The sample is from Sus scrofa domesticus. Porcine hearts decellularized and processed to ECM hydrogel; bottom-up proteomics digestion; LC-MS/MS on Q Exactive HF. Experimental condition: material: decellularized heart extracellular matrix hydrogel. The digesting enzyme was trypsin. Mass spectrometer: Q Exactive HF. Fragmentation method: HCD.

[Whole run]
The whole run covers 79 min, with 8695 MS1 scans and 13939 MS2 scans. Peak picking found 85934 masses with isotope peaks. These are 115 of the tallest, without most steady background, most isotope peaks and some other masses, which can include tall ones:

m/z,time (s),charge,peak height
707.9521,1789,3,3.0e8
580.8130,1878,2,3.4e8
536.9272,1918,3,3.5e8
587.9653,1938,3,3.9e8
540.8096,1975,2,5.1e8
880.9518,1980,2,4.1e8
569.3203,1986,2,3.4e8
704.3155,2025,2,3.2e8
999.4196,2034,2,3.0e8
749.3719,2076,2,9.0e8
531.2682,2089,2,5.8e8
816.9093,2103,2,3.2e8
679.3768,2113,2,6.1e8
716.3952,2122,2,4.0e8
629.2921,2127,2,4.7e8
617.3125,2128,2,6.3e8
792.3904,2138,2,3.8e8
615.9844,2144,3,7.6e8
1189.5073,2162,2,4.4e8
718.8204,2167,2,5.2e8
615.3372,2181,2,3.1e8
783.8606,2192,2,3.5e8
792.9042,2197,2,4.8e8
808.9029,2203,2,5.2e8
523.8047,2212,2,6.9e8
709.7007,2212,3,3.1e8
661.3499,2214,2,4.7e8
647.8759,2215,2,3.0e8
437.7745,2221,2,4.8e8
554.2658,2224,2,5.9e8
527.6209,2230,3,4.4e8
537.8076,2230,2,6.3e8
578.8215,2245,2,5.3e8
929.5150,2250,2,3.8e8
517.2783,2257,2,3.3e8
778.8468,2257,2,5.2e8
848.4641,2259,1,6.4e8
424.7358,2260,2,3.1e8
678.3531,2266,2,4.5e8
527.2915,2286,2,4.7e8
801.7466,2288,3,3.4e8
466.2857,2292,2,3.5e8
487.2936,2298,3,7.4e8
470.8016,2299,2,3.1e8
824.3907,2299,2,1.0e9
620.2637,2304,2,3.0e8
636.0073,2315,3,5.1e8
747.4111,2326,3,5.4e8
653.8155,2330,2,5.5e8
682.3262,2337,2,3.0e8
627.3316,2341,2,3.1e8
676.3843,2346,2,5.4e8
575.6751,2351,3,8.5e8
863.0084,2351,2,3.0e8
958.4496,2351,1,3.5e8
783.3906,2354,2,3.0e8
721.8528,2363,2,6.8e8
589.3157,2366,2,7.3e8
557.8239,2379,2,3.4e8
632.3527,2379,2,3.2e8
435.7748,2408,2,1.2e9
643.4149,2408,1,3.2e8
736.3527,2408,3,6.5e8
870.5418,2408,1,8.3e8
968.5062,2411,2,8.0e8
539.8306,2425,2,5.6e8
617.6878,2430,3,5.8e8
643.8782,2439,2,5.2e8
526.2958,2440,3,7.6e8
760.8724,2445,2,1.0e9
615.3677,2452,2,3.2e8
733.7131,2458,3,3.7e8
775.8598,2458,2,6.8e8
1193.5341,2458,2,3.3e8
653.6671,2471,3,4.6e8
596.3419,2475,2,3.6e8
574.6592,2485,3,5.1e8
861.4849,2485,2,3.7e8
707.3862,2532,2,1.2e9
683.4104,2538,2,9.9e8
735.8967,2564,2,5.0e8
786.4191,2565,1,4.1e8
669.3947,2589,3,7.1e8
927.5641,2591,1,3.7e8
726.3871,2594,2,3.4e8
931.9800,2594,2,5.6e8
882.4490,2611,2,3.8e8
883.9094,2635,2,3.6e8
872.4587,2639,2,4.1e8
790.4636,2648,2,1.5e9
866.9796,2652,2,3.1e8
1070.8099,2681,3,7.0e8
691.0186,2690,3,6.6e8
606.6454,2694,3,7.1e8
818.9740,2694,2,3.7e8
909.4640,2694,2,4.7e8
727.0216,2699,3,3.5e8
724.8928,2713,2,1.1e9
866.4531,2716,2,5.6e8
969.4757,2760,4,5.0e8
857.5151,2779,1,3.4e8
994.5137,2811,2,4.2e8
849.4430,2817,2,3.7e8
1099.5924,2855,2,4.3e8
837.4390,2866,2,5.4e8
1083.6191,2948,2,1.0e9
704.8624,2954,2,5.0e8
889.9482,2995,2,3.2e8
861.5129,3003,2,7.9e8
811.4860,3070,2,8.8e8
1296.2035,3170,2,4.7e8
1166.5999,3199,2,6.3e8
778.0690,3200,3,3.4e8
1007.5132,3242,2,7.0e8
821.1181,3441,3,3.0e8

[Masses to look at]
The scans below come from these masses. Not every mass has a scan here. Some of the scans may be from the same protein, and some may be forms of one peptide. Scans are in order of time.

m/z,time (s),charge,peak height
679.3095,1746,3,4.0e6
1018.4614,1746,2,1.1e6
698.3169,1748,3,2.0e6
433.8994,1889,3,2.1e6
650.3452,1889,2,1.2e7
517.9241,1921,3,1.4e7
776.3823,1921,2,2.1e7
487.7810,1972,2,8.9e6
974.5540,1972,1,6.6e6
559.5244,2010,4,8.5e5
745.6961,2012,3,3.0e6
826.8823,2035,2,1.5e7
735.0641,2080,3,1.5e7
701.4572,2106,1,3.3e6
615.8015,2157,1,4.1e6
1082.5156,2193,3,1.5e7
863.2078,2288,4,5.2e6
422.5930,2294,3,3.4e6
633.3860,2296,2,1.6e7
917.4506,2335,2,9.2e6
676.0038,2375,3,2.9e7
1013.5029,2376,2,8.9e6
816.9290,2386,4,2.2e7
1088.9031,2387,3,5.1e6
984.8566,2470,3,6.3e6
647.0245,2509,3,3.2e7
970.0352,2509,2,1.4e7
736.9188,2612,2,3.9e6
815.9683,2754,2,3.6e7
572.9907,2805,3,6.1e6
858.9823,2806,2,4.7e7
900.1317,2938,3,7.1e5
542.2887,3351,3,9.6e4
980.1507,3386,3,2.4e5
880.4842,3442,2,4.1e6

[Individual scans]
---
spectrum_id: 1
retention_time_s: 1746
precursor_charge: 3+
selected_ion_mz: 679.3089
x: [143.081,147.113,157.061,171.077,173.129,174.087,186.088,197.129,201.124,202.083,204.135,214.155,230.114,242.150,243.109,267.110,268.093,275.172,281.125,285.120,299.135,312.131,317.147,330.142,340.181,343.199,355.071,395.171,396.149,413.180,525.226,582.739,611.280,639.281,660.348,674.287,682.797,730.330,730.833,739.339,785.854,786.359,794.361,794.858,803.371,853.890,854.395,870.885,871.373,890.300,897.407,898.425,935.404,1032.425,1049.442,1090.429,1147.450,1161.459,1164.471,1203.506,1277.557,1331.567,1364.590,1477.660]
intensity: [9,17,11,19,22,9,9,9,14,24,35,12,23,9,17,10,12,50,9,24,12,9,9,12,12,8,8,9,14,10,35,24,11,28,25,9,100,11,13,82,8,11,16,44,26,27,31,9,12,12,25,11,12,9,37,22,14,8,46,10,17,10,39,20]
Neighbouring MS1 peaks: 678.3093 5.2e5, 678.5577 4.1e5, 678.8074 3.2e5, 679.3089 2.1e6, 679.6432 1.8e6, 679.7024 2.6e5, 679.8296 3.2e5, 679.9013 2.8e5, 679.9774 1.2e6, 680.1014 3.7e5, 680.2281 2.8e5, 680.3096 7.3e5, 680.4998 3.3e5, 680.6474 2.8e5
Best candidate: GANSTQLSIDNC[Carbamidomethyl]DRNDAGK
Confidence: 0.99
Peak identities: 682.797 (y12²⁺), 739.339 (y13²⁺), 275.172 (y3), 1164.471 (y10), 794.858 (y14-NH3²⁺), 1364.590 (y12), 1049.442 (y9), 204.135 (y2), 525.226 (y9²⁺), 854.395 (y15²⁺ isotope), 639.281 (y11²⁺), 853.890 (y15²⁺), 803.371 (y14²⁺), 897.407 (y16²⁺), 660.348 (y6), 202.083 (int. NS), 582.739 (y10²⁺), 230.114 (int. TQ), 173.129 (int. LS-CO), 1477.660 (y13), 147.113 (y1), 1277.557 (y11), 243.109 (b3), 794.361 (y14-H2O²⁺), 1147.450 (y10-NH3), 201.124 (int. LS), 730.833 (y13-NH3²⁺), 935.404 (y8), 214.155 (int. QL-CO), 299.135 (int. STQ-H2O), 330.142 (b4), 730.330 (y13-H2O²⁺), 413.180 (b5-H2O), 1032.425 (y9-NH3), 186.088 (int. AN), 174.087 (int. NS-CO), 242.150 (int. QL), 312.131 (b4-H2O), 674.287 (y12-NH3²⁺), 317.147 (int. STQ), 343.199 (int. TQL)

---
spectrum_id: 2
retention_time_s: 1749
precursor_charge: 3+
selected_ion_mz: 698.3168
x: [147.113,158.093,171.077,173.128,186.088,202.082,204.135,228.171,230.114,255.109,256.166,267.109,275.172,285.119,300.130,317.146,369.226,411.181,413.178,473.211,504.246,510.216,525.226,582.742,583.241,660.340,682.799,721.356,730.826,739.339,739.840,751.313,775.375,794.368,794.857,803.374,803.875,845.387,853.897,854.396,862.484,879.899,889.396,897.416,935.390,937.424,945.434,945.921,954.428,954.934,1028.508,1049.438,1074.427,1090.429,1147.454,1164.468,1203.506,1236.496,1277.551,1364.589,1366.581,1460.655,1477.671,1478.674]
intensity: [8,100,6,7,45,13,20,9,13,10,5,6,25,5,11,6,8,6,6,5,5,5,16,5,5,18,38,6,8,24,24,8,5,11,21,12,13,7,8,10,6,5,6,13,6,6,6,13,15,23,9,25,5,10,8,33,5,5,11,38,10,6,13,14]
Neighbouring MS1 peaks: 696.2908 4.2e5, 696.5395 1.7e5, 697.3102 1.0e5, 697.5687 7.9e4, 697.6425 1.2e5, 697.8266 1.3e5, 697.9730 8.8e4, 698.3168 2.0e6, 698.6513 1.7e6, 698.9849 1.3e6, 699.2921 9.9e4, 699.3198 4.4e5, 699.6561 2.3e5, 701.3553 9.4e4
Compared with scan 1, the neutral mass is about 57.02 Da heavier. Recurring here: that scan's y11, y12, y12²⁺, y13, y13²⁺, y14²⁺, y15²⁺ and y16²⁺. Shifted by that mass: that scan's b3 to 300.130.
Best candidate: [Carbamidomethyl]-GANSTQLSIDNC[Carbamidomethyl]DRNDAGK
Confidence: 0.70
Peak identities: 158.093 (a2), 186.088 (b2), 682.799 (y12²⁺), 1364.589 (y12), 1164.468 (y10), 1049.438 (y9), 275.172 (y3), 739.840 (y13²⁺ isotope), 739.339 (y13²⁺), 954.934 (y17²⁺ isotope), 794.857 (y14-NH3²⁺), 204.135 (y2), 660.340 (y6), 525.226 (y9²⁺), 954.428 (y17²⁺), 1478.674 (y13 isotope), 230.114 (int. TQ), 945.921 (y17-NH3²⁺), 803.875 (y14²⁺ isotope), 897.416 (y16²⁺), 202.082 (int. NS), 1477.671 (y13), 803.374 (y14²⁺), 1277.551 (y11), 794.368 (y14-H2O²⁺), 300.130 (b3), 854.396 (y15²⁺ isotope), 1147.454 (y10-NH3), 730.826 (y13-NH3²⁺), 853.897 (y15²⁺), 147.113 (y1), 845.387 (y15-NH3²⁺), 1460.655 (y13-NH3), 945.434 (y17-H2O²⁺), 935.390 (y8), 317.146 (int. STQ), 775.375 (y7), 583.241 (y10²⁺ isotope), 504.246 (y5), 582.742 (y10²⁺)

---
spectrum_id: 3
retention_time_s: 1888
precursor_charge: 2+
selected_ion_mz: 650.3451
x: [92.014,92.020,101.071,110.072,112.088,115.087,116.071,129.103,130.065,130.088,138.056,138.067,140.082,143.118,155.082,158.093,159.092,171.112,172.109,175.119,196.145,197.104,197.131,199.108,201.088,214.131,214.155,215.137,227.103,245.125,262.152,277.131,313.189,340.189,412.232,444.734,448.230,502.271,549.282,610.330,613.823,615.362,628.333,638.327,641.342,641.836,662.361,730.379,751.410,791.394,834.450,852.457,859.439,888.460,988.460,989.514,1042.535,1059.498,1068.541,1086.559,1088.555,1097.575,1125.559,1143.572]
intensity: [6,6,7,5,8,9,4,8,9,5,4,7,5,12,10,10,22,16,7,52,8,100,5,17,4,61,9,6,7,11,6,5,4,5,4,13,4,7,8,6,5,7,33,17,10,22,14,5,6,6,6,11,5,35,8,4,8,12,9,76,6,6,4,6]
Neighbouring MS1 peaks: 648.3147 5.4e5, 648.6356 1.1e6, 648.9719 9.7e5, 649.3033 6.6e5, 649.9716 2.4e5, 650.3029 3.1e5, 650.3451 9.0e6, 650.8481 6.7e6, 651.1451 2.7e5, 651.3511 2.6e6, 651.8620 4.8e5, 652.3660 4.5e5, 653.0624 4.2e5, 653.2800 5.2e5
Best candidate: GRPTPEITWSR
Confidence: 0.99
Peak identities: 197.104 (b2-NH3), 1086.559 (y9), 214.131 (b2), 175.119 (y1), 888.460 (y7), 641.836 (p-NH3²⁺), 159.092 (imm W), 638.327 (b6), 199.108 (int. PT), 171.112 (int. PT-CO), 662.361 (y5), 444.734 (y7²⁺), 245.125 (y2-NH3), 852.457 (b8), 641.342 (p-H2O²⁺), 158.093 (y1-NH3), 1068.541 (y9-H2O), 549.282 (y4), 112.088 (imm R-NH3), 227.103 (int. PE), 834.450 (b8-H2O), 1097.575 (a10), 262.152 (y2), 215.137 (b2 isotope), 791.394 (y6), 751.410 (b7), 610.330 (a6), 340.189 (int. PEI), 989.514 (y8), 1125.559 (b10), 412.232 (b4), 448.230 (y3)

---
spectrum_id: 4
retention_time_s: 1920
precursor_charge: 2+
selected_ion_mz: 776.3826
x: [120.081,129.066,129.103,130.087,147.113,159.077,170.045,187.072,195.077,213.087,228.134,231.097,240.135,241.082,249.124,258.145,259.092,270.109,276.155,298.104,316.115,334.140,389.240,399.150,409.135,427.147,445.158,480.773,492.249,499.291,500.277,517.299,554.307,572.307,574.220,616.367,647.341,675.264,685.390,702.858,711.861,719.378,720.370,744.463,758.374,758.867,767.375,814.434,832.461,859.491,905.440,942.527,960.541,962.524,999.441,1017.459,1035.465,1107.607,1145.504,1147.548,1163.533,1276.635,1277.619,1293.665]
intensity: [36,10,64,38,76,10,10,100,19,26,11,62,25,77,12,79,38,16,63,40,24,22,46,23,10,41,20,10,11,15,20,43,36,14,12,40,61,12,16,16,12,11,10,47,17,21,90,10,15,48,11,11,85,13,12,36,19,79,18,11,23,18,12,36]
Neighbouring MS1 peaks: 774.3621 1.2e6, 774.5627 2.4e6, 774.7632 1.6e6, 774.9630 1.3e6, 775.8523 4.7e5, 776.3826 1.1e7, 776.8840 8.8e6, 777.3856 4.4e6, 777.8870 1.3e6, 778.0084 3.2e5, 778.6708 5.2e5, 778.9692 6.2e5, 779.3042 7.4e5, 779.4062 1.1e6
Best candidate: EEGEFTDKVQIEK
Confidence: 0.99
Peak identities: 187.072 (int. EG), 767.375 (p-H2O²⁺), 960.541 (y8), 1107.607 (y9), 258.145 (y2-H2O), 241.082 (b2-H2O), 147.113 (y1), 129.103 (y1-H2O), 276.155 (y2), 231.097 (a2), 647.341 (y11²⁺), 859.491 (y7), 744.463 (y6), 389.240 (y3), 517.299 (y4), 427.147 (b4-H2O), 298.104 (b3-H2O), 616.367 (y5), 130.087 (y1-NH3), 259.092 (b2), 1293.665 (y11), 120.081 (imm F), 1017.459 (b9-H2O), 554.307 (y9²⁺), 316.115 (b3), 1163.533 (b10), 334.140 (int. GEF), 500.277 (y4-NH3), 445.158 (b4), 1035.465 (b9), 1276.635 (y11-NH3), 1145.504 (b10-H2O), 702.858 (y12-H2O²⁺), 499.291 (y4-H2O), 249.124 (int. FT), 711.861 (y12²⁺), 574.220 (b5-H2O), 675.264 (b6-H2O), 228.134 (int. VQ), 942.527 (y8-H2O), 492.249 (int. FTDK), 480.773 (y8²⁺), 159.077 (int. EG-CO)

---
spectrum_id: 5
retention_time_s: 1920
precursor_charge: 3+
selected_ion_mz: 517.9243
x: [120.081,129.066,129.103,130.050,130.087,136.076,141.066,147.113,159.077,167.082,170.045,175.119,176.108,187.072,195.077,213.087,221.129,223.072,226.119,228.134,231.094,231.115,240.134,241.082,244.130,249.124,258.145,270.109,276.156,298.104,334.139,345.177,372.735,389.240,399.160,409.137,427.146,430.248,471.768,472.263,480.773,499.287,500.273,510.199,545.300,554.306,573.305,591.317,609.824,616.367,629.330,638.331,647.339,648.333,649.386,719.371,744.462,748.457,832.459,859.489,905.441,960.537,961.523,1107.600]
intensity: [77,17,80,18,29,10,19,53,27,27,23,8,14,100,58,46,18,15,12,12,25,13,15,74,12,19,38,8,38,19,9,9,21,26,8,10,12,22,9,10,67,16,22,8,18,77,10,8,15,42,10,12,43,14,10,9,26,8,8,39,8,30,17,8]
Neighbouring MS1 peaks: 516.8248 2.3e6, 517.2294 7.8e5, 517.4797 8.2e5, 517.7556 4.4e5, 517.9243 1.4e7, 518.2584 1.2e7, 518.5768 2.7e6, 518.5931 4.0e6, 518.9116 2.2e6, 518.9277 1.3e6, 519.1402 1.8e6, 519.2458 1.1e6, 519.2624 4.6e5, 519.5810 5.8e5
The same neutral mass as scan 4, in a different charge state and at about the same time. Shared peaks include scan 4's y5, y6, y7, y8, y8²⁺, y9, y9²⁺ and y11²⁺.
Best candidate: EEGEFTDKVQIEK
Confidence: 0.99
Peak identities: 187.072 (int. EG), 129.103 (y1-H2O), 554.306 (y9²⁺), 120.081 (imm F), 241.082 (b2-H2O), 480.773 (y8²⁺), 147.113 (y1), 647.339 (y11²⁺), 616.367 (y5), 859.489 (y7), 276.156 (y2), 258.145 (y2-H2O), 960.537 (y8), 130.087 (y1-NH3), 159.077 (int. EG-CO), 744.462 (y6), 389.240 (y3), 430.248 (y7²⁺), 500.273 (y4-NH3), 372.735 (y6²⁺), 249.124 (int. FT), 298.104 (b3-H2O), 221.129 (int. FT-CO), 545.300 (y9-H2O²⁺), 499.287 (y4-H2O), 609.824 (y10-H2O²⁺), 231.115 (int. FT-H2O), 228.134 (int. VQ), 638.331 (y11-H2O²⁺), 427.146 (b4-H2O), 244.130 (int. DK), 472.263 (y8-NH3²⁺), 471.768 (y8-H2O²⁺), 345.177 (int. TDK), 334.139 (int. GEF), 1107.600 (y9)

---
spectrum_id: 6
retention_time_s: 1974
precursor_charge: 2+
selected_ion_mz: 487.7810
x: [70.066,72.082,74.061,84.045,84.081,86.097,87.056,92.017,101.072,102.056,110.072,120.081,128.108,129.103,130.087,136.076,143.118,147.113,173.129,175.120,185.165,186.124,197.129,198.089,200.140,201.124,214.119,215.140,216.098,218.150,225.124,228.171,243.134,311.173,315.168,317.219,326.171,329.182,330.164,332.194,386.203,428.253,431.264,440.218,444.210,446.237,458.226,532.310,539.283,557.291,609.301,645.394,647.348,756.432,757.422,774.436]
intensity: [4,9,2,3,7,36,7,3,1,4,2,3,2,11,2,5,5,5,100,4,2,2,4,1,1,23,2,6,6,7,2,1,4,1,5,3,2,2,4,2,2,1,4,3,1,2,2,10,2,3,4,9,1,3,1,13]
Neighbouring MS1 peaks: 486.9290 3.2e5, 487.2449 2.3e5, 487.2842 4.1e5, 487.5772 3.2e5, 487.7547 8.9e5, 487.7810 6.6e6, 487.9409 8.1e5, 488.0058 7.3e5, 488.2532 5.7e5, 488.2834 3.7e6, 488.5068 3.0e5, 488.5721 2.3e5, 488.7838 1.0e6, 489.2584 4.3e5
Best candidate: SLEITNVAK
Confidence: 0.99
Peak identities: 173.129 (a2), 86.097 (imm L/I), 201.124 (b2), 774.436 (y7), 129.103 (y1-H2O), 532.310 (y5), 645.394 (y6), 72.082 (imm V), 87.056 (imm N), 218.150 (y2), 84.081 (imm K-NH3), 216.098 (int. TN), 215.140 (int. IT), 147.113 (y1), 315.168 (int. TNV), 102.056 (imm E), 243.134 (int. LE), 197.129 (int. IT-H2O), 330.164 (b3), 431.264 (y4), 84.045 (imm E-H2O), 317.219 (y3), 756.432 (y7-H2O), 329.182 (int. ITN), 130.087 (y1-NH3), 74.061 (imm T), 458.226 (int. EITN), 214.119 (int. NV), 186.124 (int. NV-CO), 386.203 (int. TNVA), 225.124 (int. LE-H2O), 428.253 (int. ITNV), 198.089 (int. TN-H2O), 311.173 (int. ITN-H2O), 200.140 (y2-H2O)

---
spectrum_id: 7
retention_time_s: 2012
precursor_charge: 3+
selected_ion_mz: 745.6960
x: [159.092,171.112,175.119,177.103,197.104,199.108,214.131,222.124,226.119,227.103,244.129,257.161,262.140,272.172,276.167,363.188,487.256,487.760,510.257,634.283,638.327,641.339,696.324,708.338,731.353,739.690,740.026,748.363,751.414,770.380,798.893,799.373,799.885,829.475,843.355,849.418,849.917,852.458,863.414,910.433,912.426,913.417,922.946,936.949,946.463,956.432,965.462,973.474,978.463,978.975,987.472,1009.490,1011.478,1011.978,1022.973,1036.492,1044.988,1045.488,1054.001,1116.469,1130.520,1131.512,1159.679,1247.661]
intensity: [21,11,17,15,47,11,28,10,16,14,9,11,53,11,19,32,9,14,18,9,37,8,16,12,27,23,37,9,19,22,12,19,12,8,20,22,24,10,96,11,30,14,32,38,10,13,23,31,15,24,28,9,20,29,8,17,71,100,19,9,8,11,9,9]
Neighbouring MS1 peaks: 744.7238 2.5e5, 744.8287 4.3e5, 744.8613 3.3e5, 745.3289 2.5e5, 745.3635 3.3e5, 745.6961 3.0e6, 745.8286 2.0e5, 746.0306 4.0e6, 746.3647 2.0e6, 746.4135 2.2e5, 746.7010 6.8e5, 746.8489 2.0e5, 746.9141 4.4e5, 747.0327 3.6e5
Against scan 3, the neutral mass is about 935.39 Da heavier. Recurring here: scan 3's b2, b6, b7 and b8. Shifted by that mass, divided by the ion's charge: that scan's y7²⁺ to 912.426 (y15²⁺ here).
Best candidate: GRPTPEITWSREEGEFTDK
Confidence: 0.99
Peak identities: 1045.488 (b18²⁺ isotope), 863.414 (b15²⁺), 1044.988 (b18²⁺), 262.140 (y2), 197.104 (b2-NH3), 936.949 (b16²⁺), 638.327 (b6), 740.026 (p-NH3³⁺), 363.188 (y3), 912.426 (y15²⁺), 1011.978 (y17²⁺ isotope), 987.472 (b17²⁺), 214.131 (b2), 739.690 (p-H2O³⁺), 770.380 (b13²⁺), 159.092 (imm W), 1011.478 (y17²⁺), 751.414 (b7), 799.373 (y13²⁺), 510.257 (y4), 696.324 (y6), 978.463 (b17-H2O²⁺), 227.103 (int. PE), 798.893 (b14²⁺), 171.112 (int. PT-CO), 199.108 (int. PT), 852.458 (b8), 244.129 (y2-H2O), 641.339 (b11²⁺)

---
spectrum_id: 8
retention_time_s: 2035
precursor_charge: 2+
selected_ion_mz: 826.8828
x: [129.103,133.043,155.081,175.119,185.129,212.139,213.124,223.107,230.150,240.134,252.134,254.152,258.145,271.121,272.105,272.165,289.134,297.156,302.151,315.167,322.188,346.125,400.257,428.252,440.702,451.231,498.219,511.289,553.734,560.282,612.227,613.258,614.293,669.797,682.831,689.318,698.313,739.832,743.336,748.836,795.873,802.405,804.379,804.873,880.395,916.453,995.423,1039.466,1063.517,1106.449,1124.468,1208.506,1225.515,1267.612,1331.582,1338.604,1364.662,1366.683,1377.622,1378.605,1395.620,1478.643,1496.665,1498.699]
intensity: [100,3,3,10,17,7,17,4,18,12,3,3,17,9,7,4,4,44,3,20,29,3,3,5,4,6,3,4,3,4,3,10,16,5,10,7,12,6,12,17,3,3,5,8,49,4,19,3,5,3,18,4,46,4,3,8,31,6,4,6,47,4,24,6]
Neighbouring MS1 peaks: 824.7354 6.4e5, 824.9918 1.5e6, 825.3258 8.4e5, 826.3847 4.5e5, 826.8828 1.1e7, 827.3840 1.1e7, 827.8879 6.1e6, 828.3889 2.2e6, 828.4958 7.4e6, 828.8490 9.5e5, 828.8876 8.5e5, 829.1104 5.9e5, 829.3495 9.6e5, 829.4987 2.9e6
Best candidate: [Carbamidomethyl]-VTGLTEDHEYEFR
Confidence: 0.65
Peak identities: 129.103 (a1), 880.395 (y6), 1395.620 (y11), 1225.515 (y9), 297.156 (b3-H2O), 322.188 (y2), 1496.665 (y12), 315.167 (b3), 995.423 (y7), 1124.468 (y8), 230.150 (a2), 258.145 (b2), 748.836 (y12²⁺), 614.293 (y4), 698.313 (y11²⁺), 240.134 (b2-H2O), 743.336 (y5), 175.119 (y1), 613.258 (y9²⁺), 1338.604 (y10), 451.231 (y3), 739.832 (b12²⁺), 1378.605 (y11-NH3), 669.797 (y10²⁺), 428.252 (b4), 440.702 (y6²⁺), 511.289 (b5-H2O), 1478.643 (b12), 400.257 (a4), 1106.449 (y8-H2O), 1039.466 (b9), 346.125 (int. TED), 1331.582 (b11), 498.219 (y7²⁺), 553.734 (y8-H2O²⁺)

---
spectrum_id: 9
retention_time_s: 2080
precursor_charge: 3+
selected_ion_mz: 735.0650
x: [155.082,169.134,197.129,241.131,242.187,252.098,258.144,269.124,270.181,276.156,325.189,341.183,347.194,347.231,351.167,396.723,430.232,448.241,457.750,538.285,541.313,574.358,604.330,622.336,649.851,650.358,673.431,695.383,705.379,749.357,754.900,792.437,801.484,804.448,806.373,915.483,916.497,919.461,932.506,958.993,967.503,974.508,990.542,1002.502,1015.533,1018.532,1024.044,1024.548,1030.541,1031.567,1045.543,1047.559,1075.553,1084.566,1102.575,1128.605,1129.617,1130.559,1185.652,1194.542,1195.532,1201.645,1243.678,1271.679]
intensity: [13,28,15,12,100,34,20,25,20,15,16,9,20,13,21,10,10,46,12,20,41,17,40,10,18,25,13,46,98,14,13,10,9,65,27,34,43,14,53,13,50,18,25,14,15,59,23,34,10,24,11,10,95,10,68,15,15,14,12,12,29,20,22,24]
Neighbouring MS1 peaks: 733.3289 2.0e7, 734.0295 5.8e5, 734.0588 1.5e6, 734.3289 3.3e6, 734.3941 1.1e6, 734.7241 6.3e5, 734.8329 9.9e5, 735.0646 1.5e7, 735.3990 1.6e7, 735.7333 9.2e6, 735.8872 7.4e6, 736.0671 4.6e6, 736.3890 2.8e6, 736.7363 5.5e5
Best candidate: [Carbamidomethyl]-VLDRPGPPEGPVQVTGVTAEK
Confidence: 0.65
Peak identities: 242.187 (a2), 705.379 (y7), 1075.553 (b10), 804.448 (y8), 1018.532 (b9), 932.506 (y9), 967.503 (y19²⁺), 448.241 (y4), 695.383 (b6), 541.313 (b4), 604.330 (y6), 1024.548 (y20²⁺ isotope), 915.483 (y9-NH3), 169.134 (int. PV-CO), 990.542 (a9), 1031.567 (y10), 1271.679 (b12), 1024.044 (y20²⁺), 1243.678 (a12), 347.194 (y3), 270.181 (b2), 258.144 (y2-H2O), 538.285 (b10²⁺), 325.189 (int. PVQ), 197.129 (int. PV), 1015.533 (y20-NH3²⁺), 276.156 (y2), 754.900 (y15²⁺), 155.082 (int. PG), 958.993 (y19-NH3²⁺), 457.750 (y9-H2O²⁺), 1185.652 (y12), 1047.559 (a10), 430.232 (y4-H2O), 792.437 (b7), 396.723 (b7²⁺)

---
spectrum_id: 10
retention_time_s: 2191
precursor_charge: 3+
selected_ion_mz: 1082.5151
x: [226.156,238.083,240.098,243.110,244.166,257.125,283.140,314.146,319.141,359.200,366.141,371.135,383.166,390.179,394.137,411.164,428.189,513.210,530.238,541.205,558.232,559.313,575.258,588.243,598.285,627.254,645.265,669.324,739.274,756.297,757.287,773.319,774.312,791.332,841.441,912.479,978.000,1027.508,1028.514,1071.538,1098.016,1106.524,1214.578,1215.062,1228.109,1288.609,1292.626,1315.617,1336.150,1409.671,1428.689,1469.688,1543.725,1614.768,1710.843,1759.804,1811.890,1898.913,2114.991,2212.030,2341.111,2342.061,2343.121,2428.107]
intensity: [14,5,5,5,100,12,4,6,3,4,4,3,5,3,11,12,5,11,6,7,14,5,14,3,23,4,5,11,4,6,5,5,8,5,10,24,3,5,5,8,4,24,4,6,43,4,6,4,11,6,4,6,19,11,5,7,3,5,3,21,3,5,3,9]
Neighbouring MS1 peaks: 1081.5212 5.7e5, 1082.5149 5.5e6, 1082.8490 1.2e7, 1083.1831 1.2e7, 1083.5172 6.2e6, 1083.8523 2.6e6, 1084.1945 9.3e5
Best candidate: NAAGNFSEPSESTGAITARDEIDAPNASLDPK
Confidence: 0.90
Peak identities: 244.166 (y2), 1228.109 (y24²⁺), 912.479 (y9), 598.285 (int. PNASLD), 558.232 (b6-NH3), 226.156 (y2-H2O), 575.258 (b6), 411.164 (b5-NH3), 257.125 (b3), 1336.150 (y26²⁺), 841.441 (y8), 1071.538 (y21²⁺), 774.312 (b8-NH3), 314.146 (b4), 1409.671 (y27²⁺), 1292.626 (y25²⁺), 428.189 (b5), 240.098 (b3-NH3), 243.110 (int. AGN), 1028.514 (y10 isotope), 773.319 (b8-H2O), 645.265 (b7-NH3), 791.332 (b8), 559.313 (y5), 1027.508 (y10), 283.140 (int. APN), 390.179 (int. AGNF), 319.141 (int. GNF), 2341.111 (y23-NH3)

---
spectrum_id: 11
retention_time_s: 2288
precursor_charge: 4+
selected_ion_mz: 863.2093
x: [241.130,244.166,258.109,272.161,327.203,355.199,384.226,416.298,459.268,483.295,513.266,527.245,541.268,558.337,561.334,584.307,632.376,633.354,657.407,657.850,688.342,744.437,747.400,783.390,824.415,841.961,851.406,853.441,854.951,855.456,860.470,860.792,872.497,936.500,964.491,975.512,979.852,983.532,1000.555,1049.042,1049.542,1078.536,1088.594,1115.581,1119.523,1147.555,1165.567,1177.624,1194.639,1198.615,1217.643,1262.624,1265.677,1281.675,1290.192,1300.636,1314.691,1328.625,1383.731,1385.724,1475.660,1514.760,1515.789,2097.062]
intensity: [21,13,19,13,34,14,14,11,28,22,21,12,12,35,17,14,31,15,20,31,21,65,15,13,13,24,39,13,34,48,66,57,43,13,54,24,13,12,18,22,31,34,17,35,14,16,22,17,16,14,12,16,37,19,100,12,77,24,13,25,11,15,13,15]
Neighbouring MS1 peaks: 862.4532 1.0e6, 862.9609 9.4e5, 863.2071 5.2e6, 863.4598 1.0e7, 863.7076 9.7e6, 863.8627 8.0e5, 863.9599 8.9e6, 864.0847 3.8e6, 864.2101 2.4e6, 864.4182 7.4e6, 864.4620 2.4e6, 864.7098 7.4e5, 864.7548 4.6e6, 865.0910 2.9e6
Best candidate: [Carbamidomethyl]-VGLGEATSVPGTVKPEDKLEAPELDLDSELRK
Confidence: 0.75
Peak identities: 1290.192 (y23²⁺), 1314.691 (y11), 327.203 (b3), 657.850 (y11²⁺), 1049.542 (y18²⁺ isotope), 632.376 (y5), 1385.724 (y12), 975.512 (y8), 483.295 (int. PGTVK), 1049.042 (y18²⁺), 513.266 (b5), 1281.675 (y23-NH3²⁺), 258.109 (int. GEA), 1088.594 (y9), 747.400 (y6), 2097.062 (y18), 1514.760 (y13), 384.226 (b4), 355.199 (int. KPE), 584.307 (b6), 979.852 (y27³⁺), 853.441 (b9-H2O), 1217.643 (y10), 416.298 (y3)

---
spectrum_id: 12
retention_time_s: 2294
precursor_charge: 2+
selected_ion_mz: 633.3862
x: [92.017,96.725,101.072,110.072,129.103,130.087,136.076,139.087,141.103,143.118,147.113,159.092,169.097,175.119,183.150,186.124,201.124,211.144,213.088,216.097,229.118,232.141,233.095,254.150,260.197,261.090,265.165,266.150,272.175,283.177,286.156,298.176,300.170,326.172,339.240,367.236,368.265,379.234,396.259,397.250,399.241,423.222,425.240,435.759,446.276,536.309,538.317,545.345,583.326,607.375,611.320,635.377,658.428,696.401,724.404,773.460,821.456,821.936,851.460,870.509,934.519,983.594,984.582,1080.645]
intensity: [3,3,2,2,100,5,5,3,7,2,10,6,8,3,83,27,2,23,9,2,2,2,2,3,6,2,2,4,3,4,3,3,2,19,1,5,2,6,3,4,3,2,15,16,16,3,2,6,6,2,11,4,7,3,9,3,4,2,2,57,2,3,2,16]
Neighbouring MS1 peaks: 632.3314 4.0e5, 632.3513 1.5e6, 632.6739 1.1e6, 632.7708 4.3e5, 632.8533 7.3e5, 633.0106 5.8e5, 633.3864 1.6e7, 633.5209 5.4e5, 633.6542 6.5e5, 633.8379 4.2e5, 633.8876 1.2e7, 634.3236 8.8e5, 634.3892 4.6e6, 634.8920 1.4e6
Best candidate: GKPIPDIVWLK
Confidence: 0.99
Peak identities: 129.103 (y1-H2O), 870.509 (y7), 186.124 (b2), 326.172 (int. IPD), 446.276 (y3), 1080.645 (y9), 435.759 (y7²⁺), 425.240 (int. PDIV), 611.320 (int. PDIVW), 147.113 (y1), 724.404 (int. PDIVWL), 169.097 (b2-NH3), 658.428 (y5), 379.234 (b4-NH3), 260.197 (y2), 159.092 (imm W), 545.345 (y4), 130.087 (y1-NH3), 635.377 (int. PIPDIV), 266.150 (b3-NH3), 283.177 (b3), 983.594 (y8), 773.460 (y6), 399.241 (int. IVW), 536.309 (int. PIPDI), 396.259 (b4), 368.265 (a4), 423.222 (int. PIPD), 265.165 (b3-H2O), 339.240 (int. KPI)

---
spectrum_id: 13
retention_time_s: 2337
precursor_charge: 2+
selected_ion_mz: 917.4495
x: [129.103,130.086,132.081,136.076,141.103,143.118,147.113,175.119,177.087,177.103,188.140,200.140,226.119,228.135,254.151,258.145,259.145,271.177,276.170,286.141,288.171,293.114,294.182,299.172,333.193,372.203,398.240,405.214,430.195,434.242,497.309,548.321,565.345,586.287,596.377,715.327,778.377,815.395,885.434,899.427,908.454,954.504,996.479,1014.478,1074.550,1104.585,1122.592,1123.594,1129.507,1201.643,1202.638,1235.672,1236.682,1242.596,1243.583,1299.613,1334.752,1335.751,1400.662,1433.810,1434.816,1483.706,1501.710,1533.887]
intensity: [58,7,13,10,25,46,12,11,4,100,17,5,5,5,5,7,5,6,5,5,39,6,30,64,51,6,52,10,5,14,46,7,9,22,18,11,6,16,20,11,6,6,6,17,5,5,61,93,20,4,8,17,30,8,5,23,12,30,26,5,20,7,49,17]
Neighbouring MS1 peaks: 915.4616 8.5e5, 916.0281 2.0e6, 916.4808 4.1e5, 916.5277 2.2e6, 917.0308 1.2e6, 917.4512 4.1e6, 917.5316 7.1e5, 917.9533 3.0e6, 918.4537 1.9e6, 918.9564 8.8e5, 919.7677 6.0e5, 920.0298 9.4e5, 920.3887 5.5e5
Best candidate: [Carbamidomethyl]-FKTTGLDEGLEYEFK
Confidence: 0.70
Peak identities: 177.103 (a1), 129.103 (y1-H2O), 333.193 (b2), 1501.710 (y13), 294.182 (y2), 1400.662 (y12), 1299.613 (y11), 586.287 (y4), 885.434 (y7), 1129.507 (y9), 1014.478 (y8), 434.242 (b3), 147.113 (y1), 715.327 (y5), 405.214 (y3-H2O), 136.076 (imm Y), 1242.596 (y10), 1483.706 (y13-H2O), 130.086 (y1-NH3), 908.454 (p-H2O²⁺), 276.170 (y2-H2O), 286.141 (int. GLD)

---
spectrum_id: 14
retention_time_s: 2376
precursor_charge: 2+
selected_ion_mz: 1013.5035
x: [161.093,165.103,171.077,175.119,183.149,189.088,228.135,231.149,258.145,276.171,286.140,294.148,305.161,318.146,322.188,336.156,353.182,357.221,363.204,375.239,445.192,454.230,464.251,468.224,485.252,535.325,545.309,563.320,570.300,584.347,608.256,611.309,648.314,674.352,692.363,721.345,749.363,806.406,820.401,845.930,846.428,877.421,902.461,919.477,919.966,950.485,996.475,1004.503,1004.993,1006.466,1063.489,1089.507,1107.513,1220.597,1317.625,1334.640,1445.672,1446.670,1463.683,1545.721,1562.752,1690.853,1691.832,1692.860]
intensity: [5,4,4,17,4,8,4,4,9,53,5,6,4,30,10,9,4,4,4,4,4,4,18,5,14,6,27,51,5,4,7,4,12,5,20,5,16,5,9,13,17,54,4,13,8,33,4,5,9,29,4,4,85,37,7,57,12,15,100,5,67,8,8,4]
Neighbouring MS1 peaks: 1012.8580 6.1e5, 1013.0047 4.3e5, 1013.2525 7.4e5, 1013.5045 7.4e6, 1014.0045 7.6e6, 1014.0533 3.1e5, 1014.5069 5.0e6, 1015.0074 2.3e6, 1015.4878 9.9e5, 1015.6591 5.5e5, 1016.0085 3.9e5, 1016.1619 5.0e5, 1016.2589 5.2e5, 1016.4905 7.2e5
Best candidate: TSFKVENLTEGATYYFR
Confidence: 0.99
Peak identities: 1463.683 (y12), 1107.513 (y9), 1562.752 (y13), 1334.640 (y11), 877.421 (y7), 276.171 (int. FK), 563.320 (b5), 1220.597 (y10), 318.146 (b3-H2O), 1006.466 (y8), 545.309 (b5-H2O), 692.363 (b6), 464.251 (b4), 846.428 (y14²⁺ isotope), 175.119 (y1), 749.363 (y5), 1446.670 (y12-H2O isotope), 485.252 (y3), 845.930 (y14²⁺), 648.314 (y4), 1445.672 (y12-H2O), 322.188 (y2), 1004.993 (p-NH3²⁺), 820.401 (y6), 336.156 (b3), 189.088 (b2), 1690.853 (y14), 1317.625 (y11-NH3), 535.325 (a5), 468.224 (y3-NH3), 1004.503 (p-H2O²⁺), 806.406 (b7), 1545.721 (y13-NH3), 161.093 (a2), 674.352 (b6-H2O), 363.204 (int. SFK), 902.461 (b8-NH3), 305.161 (y2-NH3), 171.077 (b2-H2O), 375.239 (int. FKV), 228.135 (int. NL), 1089.507 (y9-H2O)

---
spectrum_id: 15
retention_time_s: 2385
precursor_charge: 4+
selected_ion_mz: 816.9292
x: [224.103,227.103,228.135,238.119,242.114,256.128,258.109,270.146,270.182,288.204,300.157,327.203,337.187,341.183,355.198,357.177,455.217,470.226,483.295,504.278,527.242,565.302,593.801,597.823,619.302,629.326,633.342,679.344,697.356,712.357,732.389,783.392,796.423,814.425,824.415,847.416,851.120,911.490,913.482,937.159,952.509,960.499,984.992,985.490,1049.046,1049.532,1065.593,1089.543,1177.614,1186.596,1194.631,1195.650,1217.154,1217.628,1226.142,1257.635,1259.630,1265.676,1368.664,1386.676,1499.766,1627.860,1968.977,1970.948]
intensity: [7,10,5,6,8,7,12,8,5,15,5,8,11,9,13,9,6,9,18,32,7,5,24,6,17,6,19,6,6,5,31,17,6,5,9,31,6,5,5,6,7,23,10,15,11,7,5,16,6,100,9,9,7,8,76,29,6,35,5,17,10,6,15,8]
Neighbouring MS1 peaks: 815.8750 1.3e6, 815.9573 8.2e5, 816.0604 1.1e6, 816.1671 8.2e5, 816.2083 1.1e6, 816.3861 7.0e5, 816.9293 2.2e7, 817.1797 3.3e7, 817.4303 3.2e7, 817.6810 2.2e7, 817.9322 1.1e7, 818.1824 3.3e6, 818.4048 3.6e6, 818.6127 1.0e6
Best candidate: VGLGEATSVPGTVKPEDKLEAPELDLDSELR
Confidence: 0.99
Peak identities: 1186.596 (y10), 1226.142 (y22²⁺), 504.278 (y4), 847.416 (y7), 732.389 (y6), 1257.635 (y11), 593.801 (y10²⁺), 960.499 (y8), 483.295 (int. PGTVK), 1386.676 (y12), 619.302 (y5), 1089.543 (y9), 288.204 (y2), 1968.977 (y17), 985.490 (y17²⁺ isotope), 355.198 (int. KPE), 258.109 (int. GEA), 337.187 (int. KPE-H2O), 1049.046 (y18²⁺), 227.103 (int. PE), 1499.766 (y13), 984.992 (y17²⁺), 470.226 (int. KPED), 341.183 (int. SVPG), 357.177 (int. GLGE), 327.203 (b4), 1217.628 (y22-NH3²⁺), 256.128 (int. PGT), 455.217 (int. PELD), 238.119 (int. PGT-H2O), 796.423 (b9-H2O), 1627.860 (y14), 937.159 (y26³⁺), 629.326 (y11²⁺), 1177.614 (y21²⁺), 697.356 (b8-H2O), 270.182 (b3), 300.157 (int. LGE), 712.357 (int. PEDKLE), 814.425 (b9), 911.490 (b10), 913.482 (y25³⁺), 1368.664 (y12-H2O), 228.135 (int. GLG)

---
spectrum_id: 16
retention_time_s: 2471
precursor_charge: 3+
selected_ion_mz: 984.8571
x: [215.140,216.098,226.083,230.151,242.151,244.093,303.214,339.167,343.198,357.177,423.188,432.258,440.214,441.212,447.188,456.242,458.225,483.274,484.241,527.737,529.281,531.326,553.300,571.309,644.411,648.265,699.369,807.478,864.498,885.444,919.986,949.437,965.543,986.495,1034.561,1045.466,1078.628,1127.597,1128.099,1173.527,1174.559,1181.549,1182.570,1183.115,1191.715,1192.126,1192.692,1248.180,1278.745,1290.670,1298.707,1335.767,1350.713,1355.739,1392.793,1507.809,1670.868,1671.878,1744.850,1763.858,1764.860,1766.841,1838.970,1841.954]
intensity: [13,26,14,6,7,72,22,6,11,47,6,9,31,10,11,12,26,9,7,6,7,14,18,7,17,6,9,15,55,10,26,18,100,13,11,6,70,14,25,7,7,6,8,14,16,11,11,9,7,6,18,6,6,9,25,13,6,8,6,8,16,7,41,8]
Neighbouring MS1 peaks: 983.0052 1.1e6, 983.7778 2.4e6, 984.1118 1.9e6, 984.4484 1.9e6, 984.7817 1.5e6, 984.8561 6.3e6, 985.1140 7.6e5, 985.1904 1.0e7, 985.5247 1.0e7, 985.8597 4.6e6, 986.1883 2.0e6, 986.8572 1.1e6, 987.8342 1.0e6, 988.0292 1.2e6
Best candidate: NEITLQWTKPAYDGGSIITGYIVEKR
Confidence: 0.99
Peak identities: 965.543 (y8), 244.093 (b2), 1078.628 (y9), 864.498 (y7), 357.177 (b3), 1838.970 (y17), 440.214 (b4-H2O), 216.098 (a2), 919.986 (y17²⁺), 458.225 (b4), 1392.793 (y13), 1128.099 (y20²⁺ isotope), 303.214 (y2), 553.300 (b5-H2O), 1298.707 (y23²⁺), 644.411 (y5), 1191.715 (y10), 807.478 (y6), 531.326 (y4), 1183.115 (y21-NH3²⁺), 1127.597 (y20²⁺), 226.083 (b2-H2O), 1507.809 (y14), 215.140 (int. IT), 986.495 (b8), 343.198 (int. TLQ), 1034.561 (y19²⁺), 447.188 (int. PAYD), 885.444 (b7), 699.369 (b6), 483.274 (y8²⁺), 1248.180 (y22²⁺), 432.258 (y3), 1671.878 (y15 isotope), 242.151 (int. LQ), 571.309 (b5), 1278.745 (y11), 529.281 (int. TLQW), 339.167 (b3-H2O), 1335.767 (y12), 1670.868 (y15), 230.151 (int. TK)

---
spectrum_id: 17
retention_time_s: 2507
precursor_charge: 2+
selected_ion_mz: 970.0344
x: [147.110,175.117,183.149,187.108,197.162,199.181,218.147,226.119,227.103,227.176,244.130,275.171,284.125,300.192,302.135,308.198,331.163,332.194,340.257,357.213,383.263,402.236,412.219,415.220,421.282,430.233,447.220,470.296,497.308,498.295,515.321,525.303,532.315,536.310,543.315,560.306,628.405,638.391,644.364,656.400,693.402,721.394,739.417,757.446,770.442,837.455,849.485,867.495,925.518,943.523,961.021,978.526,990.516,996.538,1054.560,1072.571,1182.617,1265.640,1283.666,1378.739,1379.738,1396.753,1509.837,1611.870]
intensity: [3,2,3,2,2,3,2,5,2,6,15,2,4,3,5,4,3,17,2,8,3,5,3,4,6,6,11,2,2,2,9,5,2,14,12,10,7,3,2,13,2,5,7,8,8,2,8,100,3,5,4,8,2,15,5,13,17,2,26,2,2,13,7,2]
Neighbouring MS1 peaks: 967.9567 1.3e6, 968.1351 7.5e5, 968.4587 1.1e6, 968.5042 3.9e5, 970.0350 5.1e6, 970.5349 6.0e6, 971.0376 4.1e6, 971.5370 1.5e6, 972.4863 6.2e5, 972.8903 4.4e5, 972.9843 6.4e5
Best candidate: KDSVLLTWEPPIIDGGAK
Confidence: 0.99
Peak identities: 867.495 (y9), 1283.666 (y12), 332.194 (y4), 1182.617 (y11), 244.130 (b2), 996.538 (y10), 536.310 (int. PPIID), 1072.571 (b9), 656.400 (b6), 1396.753 (y13), 543.315 (b5), 447.220 (y5), 560.306 (y6), 515.321 (a5), 770.442 (y8), 978.526 (y10-H2O), 849.485 (y9-H2O), 757.446 (b7), 628.405 (a6), 1509.837 (y14), 430.233 (b4), 227.176 (int. LL), 421.282 (int. PPII), 402.236 (a4), 943.523 (b8), 525.303 (b5-H2O), 1054.560 (b9-H2O), 302.135 (int. DSV), 226.119 (b2-H2O), 415.220 (int. DSVL), 308.198 (int. PPI), 284.125 (int. DSV-H2O), 961.021 (p-H2O²⁺), 638.391 (b6-H2O), 199.181 (int. LL-CO), 925.518 (b8-H2O), 331.163 (b3), 147.110 (y1), 412.219 (b4-H2O), 300.192 (int. SVL), 1379.738 (y13-H2O isotope), 275.171 (y3), 227.103 (b2-NH3), 187.108 (int. SV), 1378.739 (y13-H2O), 218.147 (y2)

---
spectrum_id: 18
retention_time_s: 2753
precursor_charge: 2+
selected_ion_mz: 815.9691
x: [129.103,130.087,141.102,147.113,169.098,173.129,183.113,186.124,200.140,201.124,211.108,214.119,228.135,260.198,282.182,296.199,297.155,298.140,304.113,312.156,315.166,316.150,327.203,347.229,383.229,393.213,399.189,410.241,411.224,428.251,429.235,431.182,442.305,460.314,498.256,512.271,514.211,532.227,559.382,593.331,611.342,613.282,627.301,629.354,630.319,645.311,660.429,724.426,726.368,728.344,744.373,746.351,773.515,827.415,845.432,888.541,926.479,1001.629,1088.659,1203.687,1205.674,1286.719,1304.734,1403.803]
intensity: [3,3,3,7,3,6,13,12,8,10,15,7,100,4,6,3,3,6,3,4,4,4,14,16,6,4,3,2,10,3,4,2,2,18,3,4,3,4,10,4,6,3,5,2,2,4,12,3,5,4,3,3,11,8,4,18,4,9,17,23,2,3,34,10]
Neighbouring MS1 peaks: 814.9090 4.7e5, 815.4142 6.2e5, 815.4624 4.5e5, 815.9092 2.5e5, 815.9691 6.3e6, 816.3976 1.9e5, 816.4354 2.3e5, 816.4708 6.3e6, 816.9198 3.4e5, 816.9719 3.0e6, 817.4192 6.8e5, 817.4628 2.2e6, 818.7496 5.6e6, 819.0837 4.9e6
Best candidate: INVTDSLDLTVLSIK
Confidence: 0.99
Peak identities: 228.135 (b2), 1304.734 (y12), 1203.687 (y11), 460.314 (y4), 888.541 (y8), 1088.659 (y10), 347.229 (y3), 211.108 (b2-NH3), 327.203 (b3), 183.113 (int. VT-H2O), 186.124 (int. NV-CO), 660.429 (y6), 773.515 (y7), 1403.803 (y13), 201.124 (int. VT), 411.224 (b4-NH3), 559.382 (y5), 1001.629 (y9), 200.140 (a2), 214.119 (int. NV), 147.113 (y1), 298.140 (int. VTD-H2O), 173.129 (int. VT-CO), 726.368 (b7-NH3), 260.198 (y2), 316.150 (int. VTD), 429.235 (int. SLDL), 315.166 (int. NVT), 297.155 (int. NVT-H2O), 613.282 (b6-NH3), 1286.719 (y12-H2O), 129.103 (y1-H2O), 304.113 (int. TDS), 428.251 (b4), 130.087 (y1-NH3), 410.241 (b4-H2O), 442.305 (y4-H2O)

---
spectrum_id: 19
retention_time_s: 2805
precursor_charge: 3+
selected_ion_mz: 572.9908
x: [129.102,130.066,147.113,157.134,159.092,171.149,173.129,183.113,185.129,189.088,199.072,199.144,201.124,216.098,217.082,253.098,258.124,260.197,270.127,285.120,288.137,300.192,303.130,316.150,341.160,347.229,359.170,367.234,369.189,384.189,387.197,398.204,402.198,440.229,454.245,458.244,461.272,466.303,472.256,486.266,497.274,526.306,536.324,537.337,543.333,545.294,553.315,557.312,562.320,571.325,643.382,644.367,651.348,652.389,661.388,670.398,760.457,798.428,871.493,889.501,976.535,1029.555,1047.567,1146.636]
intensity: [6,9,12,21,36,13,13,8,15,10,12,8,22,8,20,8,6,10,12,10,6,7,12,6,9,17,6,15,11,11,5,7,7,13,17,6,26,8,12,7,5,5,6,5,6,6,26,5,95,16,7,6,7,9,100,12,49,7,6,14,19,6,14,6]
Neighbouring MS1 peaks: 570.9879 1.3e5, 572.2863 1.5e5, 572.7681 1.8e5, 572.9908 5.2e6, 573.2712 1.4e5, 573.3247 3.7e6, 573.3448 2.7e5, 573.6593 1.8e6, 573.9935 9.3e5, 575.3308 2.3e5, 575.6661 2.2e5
Best candidate: LAWTVVASEVVTNSLK
Confidence: 0.99
Peak identities: 661.388 (y6), 562.320 (y5), 760.457 (y7), 159.092 (imm W), 553.315 (b5-H2O), 461.272 (y4), 201.124 (int. TV), 157.134 (a2), 217.082 (int. SE), 976.535 (y9), 454.245 (b4-H2O), 347.229 (y3), 571.325 (b5), 185.129 (b2), 889.501 (y8), 1047.567 (y10), 171.149 (int. VV-CO), 173.129 (int. TV-CO), 670.398 (b6), 199.072 (int. SE-H2O), 472.256 (b4), 303.130 (int. TNS), 147.113 (y1), 189.088 (int. SE-CO), 285.120 (int. TNS-H2O), 260.197 (y2), 341.160 (int. AWT-H2O), 652.389 (b6-H2O), 199.144 (int. VV), 216.098 (int. TN), 183.113 (int. TV-H2O), 402.198 (int. VTNS), 300.192 (int. TVV), 643.382 (y6-H2O), 316.150 (int. SEV), 545.294 (y5-NH3), 258.124 (int. AW), 871.493 (y8-H2O), 359.170 (int. AWT), 1029.555 (y10-H2O), 288.137 (int. WT), 1146.636 (y11), 543.333 (a5), 458.244 (int. AWTV), 129.102 (y1-H2O), 644.367 (y6-NH3)

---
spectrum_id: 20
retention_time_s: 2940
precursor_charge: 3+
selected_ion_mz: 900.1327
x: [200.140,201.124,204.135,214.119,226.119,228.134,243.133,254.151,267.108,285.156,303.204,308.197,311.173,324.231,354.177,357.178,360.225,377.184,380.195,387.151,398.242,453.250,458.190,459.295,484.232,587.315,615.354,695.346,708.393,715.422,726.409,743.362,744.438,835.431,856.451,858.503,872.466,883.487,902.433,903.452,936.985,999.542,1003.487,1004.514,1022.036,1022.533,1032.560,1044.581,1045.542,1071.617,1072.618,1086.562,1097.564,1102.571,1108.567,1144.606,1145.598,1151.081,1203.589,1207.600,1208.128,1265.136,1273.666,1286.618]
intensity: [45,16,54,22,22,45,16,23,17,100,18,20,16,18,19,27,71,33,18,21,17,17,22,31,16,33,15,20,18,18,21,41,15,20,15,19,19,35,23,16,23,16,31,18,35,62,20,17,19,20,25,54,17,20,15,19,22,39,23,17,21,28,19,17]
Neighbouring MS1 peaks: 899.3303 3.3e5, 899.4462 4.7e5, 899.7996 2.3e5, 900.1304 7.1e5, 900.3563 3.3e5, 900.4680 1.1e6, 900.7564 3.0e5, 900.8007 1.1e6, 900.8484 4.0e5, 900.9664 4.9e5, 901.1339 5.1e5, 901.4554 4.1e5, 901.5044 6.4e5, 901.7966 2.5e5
Best candidate: AVNLEEGIEYEFRVYAENIVGVGK
Confidence: 0.90
Peak identities: 285.156 (b3), 360.225 (y4), 1022.533 (y18²⁺ isotope), 204.135 (y2), 1086.562 (y19²⁺), 1151.081 (y20²⁺), 1022.036 (y18²⁺), 459.295 (y5), 357.178 (int. NLE), 936.985 (y16²⁺), 214.119 (int. GVG), 726.409 (y13²⁺), 695.346 (b7-H2O), 872.466 (y15²⁺), 303.204 (y3), 398.242 (b4)

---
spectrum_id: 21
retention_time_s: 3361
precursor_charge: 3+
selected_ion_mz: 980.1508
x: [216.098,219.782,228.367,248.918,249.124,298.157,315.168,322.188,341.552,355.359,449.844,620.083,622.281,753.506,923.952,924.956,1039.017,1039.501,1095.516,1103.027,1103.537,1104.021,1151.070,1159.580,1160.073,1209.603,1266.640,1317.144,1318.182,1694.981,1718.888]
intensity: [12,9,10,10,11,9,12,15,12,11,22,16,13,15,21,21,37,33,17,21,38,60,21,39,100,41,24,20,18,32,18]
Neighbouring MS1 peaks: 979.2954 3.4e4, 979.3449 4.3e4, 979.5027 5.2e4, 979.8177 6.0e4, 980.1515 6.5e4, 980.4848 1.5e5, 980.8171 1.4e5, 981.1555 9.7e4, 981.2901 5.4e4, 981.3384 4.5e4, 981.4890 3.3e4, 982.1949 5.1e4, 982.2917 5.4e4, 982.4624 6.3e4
Best candidate: ASFTNVIETQFTVSGLTEDQRYEFR
Confidence: 0.90
Peak identities: 1160.073 (y19²⁺), 1209.603 (y20²⁺), 1103.537 (y18²⁺), 1039.017 (y17²⁺), 1266.640 (y21²⁺), 1151.070 (y19-H2O²⁺), 1317.144 (y22²⁺), 322.188 (y2), 622.281 (y9²⁺), 216.098 (int. TN), 315.168 (int. TNV), 249.124 (int. FT)

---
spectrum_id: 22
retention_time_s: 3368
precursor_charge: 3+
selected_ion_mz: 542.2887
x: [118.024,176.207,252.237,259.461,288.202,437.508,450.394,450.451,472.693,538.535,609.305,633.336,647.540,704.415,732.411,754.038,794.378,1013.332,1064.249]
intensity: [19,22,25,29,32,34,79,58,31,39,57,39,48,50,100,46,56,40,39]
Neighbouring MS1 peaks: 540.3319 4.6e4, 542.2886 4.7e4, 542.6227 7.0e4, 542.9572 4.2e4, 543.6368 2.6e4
Best candidate: FRDTIVVNAGETFR
Confidence: 0.90
Peak identities: 732.411 (b6), 609.305 (y5), 794.378 (y7), 633.336 (b5)

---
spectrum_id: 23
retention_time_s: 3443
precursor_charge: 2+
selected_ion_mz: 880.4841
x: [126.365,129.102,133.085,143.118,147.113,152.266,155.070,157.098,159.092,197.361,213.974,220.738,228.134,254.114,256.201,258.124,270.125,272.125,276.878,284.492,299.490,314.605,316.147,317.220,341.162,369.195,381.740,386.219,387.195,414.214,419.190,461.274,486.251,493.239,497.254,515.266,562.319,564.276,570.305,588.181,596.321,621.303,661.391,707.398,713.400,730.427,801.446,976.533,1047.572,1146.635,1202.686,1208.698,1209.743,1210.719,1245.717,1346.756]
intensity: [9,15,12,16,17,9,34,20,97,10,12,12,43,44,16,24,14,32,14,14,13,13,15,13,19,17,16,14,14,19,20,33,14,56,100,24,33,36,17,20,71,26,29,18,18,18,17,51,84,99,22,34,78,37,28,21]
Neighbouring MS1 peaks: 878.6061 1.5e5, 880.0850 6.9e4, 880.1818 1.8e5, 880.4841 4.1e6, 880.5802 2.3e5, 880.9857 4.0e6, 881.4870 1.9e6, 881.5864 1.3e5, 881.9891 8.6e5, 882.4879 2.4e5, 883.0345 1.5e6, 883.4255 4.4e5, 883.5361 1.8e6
Compared with scan 19, this peptide measures about 43.00 Da heavier. Recurring here: scan 19's y1, y4, y5, y6, y9, y10 and y11. Shifted by that mass: that scan's b2 to 228.134, b4 to 515.266, b6 to 713.400.
Best candidate: [Carbamyl]-LAWTVVASEVVTNSLK
Confidence: 0.85
Peak identities: 497.254 (b4-H2O), 1146.635 (y11), 159.092 (imm W), 1047.572 (y10), 596.321 (b5-H2O), 976.533 (y9), 228.134 (b2), 461.274 (y4), 562.319 (y5), 661.391 (y6), 1245.717 (y12), 515.266 (b4), 258.124 (int. AW), 1346.756 (y13), 157.098 (b1), 414.214 (b3), 713.400 (b6), 147.113 (y1), 129.102 (a1), 386.219 (a3)

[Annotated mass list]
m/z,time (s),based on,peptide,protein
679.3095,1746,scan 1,GANSTQLSIDNC[Carbamidomethyl]DRNDAGK,Titin (A0A8D0P1X1)
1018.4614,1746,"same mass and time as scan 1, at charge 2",GANSTQLSIDNC[Carbamidomethyl]DRNDAGK,Titin (A0A8D0P1X1)
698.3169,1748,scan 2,[Carbamidomethyl]-GANSTQLSIDNC[Carbamidomethyl]DRNDAGK (uncertain),"Titin (A0A8D0P1X1), if the peptide is right"
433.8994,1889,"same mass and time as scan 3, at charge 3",GRPTPEITWSR,Titin (A0A8D0P1X1)
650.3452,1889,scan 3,GRPTPEITWSR,Titin (A0A8D0P1X1)
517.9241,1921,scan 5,EEGEFTDKVQIEK,Titin (A0A8D0P1X1)
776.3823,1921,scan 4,EEGEFTDKVQIEK,Titin (A0A8D0P1X1)
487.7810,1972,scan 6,SLEITNVAK,Titin (A0A8D0P1X1)
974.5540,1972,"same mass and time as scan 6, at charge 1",SLEITNVAK,Titin (A0A8D0P1X1)
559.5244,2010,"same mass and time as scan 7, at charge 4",GRPTPEITWSREEGEFTDK,Titin (A0A8D0P1X1)
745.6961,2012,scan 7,GRPTPEITWSREEGEFTDK,Titin (A0A8D0P1X1)
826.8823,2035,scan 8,[Carbamidomethyl]-VTGLTEDHEYEFR (uncertain),"Titin (A0A8D0P1X1), if the peptide is right"
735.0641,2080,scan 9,[Carbamidomethyl]-VLDRPGPPEGPVQVTGVTAEK (uncertain),"Titin (A0A8D0P1X1), if the peptide is right"
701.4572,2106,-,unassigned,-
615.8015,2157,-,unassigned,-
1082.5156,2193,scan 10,NAAGNFSEPSESTGAITARDEIDAPNASLDPK,Titin (A0A8D0P1X1)
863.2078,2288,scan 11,[Carbamidomethyl]-VGLGEATSVPGTVKPEDKLEAPELDLDSELRK (uncertain),"Titin (A0A8D0P1X1), if the peptide is right"
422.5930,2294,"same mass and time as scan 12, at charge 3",GKPIPDIVWLK,Titin (A0A8D0P1X1)
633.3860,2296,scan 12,GKPIPDIVWLK,Titin (A0A8D0P1X1)
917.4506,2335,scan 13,[Carbamidomethyl]-FKTTGLDEGLEYEFK (uncertain),"Titin (A0A8D0P1X1), if the peptide is right"
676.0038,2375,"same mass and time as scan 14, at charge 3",TSFKVENLTEGATYYFR,Titin (A0A8D0P1X1)
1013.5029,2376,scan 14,TSFKVENLTEGATYYFR,Titin (A0A8D0P1X1)
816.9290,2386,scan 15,VGLGEATSVPGTVKPEDKLEAPELDLDSELR,Titin (A0A8D0P1X1)
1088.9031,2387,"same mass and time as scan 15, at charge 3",VGLGEATSVPGTVKPEDKLEAPELDLDSELR,Titin (A0A8D0P1X1)
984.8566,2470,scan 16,NEITLQWTKPAYDGGSIITGYIVEKR,Titin (A0A8D0P1X1)
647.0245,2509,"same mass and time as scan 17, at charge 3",KDSVLLTWEPPIIDGGAK,Titin (A0A8D0P1X1)
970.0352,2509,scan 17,KDSVLLTWEPPIIDGGAK,Titin (A0A8D0P1X1)
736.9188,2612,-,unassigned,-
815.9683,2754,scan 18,INVTDSLDLTVLSIK,Titin (A0A8D0P1X1)
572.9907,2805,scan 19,LAWTVVASEVVTNSLK,Titin (A0A8D0P1X1)
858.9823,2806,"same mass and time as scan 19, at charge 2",LAWTVVASEVVTNSLK,Titin (A0A8D0P1X1)
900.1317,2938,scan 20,AVNLEEGIEYEFRVYAENIVGVGK,Titin (A0A8D0P1X1)
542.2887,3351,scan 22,FRDTIVVNAGETFR,Titin (A0A8D0P1X1)
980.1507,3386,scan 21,ASFTNVIETQFTVSGLTEDQRYEFR,Titin (A0A8D0P1X1)
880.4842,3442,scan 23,[Carbamyl]-LAWTVVASEVVTNSLK,Titin (A0A8D0P1X1)

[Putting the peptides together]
- Scans 1, 3, 4, 5, 6, 7, 10, 12, 14, 15, 16, 17, 18, 19, 20, 21, 22 and 23: 16 peptides of Titin (A0A8D0P1X1). These scans cover residues 16884-16898, 17092-17115, 17143-17168, 17178-17202, 17239-17252, 17372-17387, 17432-17440, 17609-17639, 17658-17700, 17737-17754, 17780-17796, 18289-18320 and 18341-18351 of its 27034 residues. Scans 2, 8, 9, 11 and 13 may belong here too.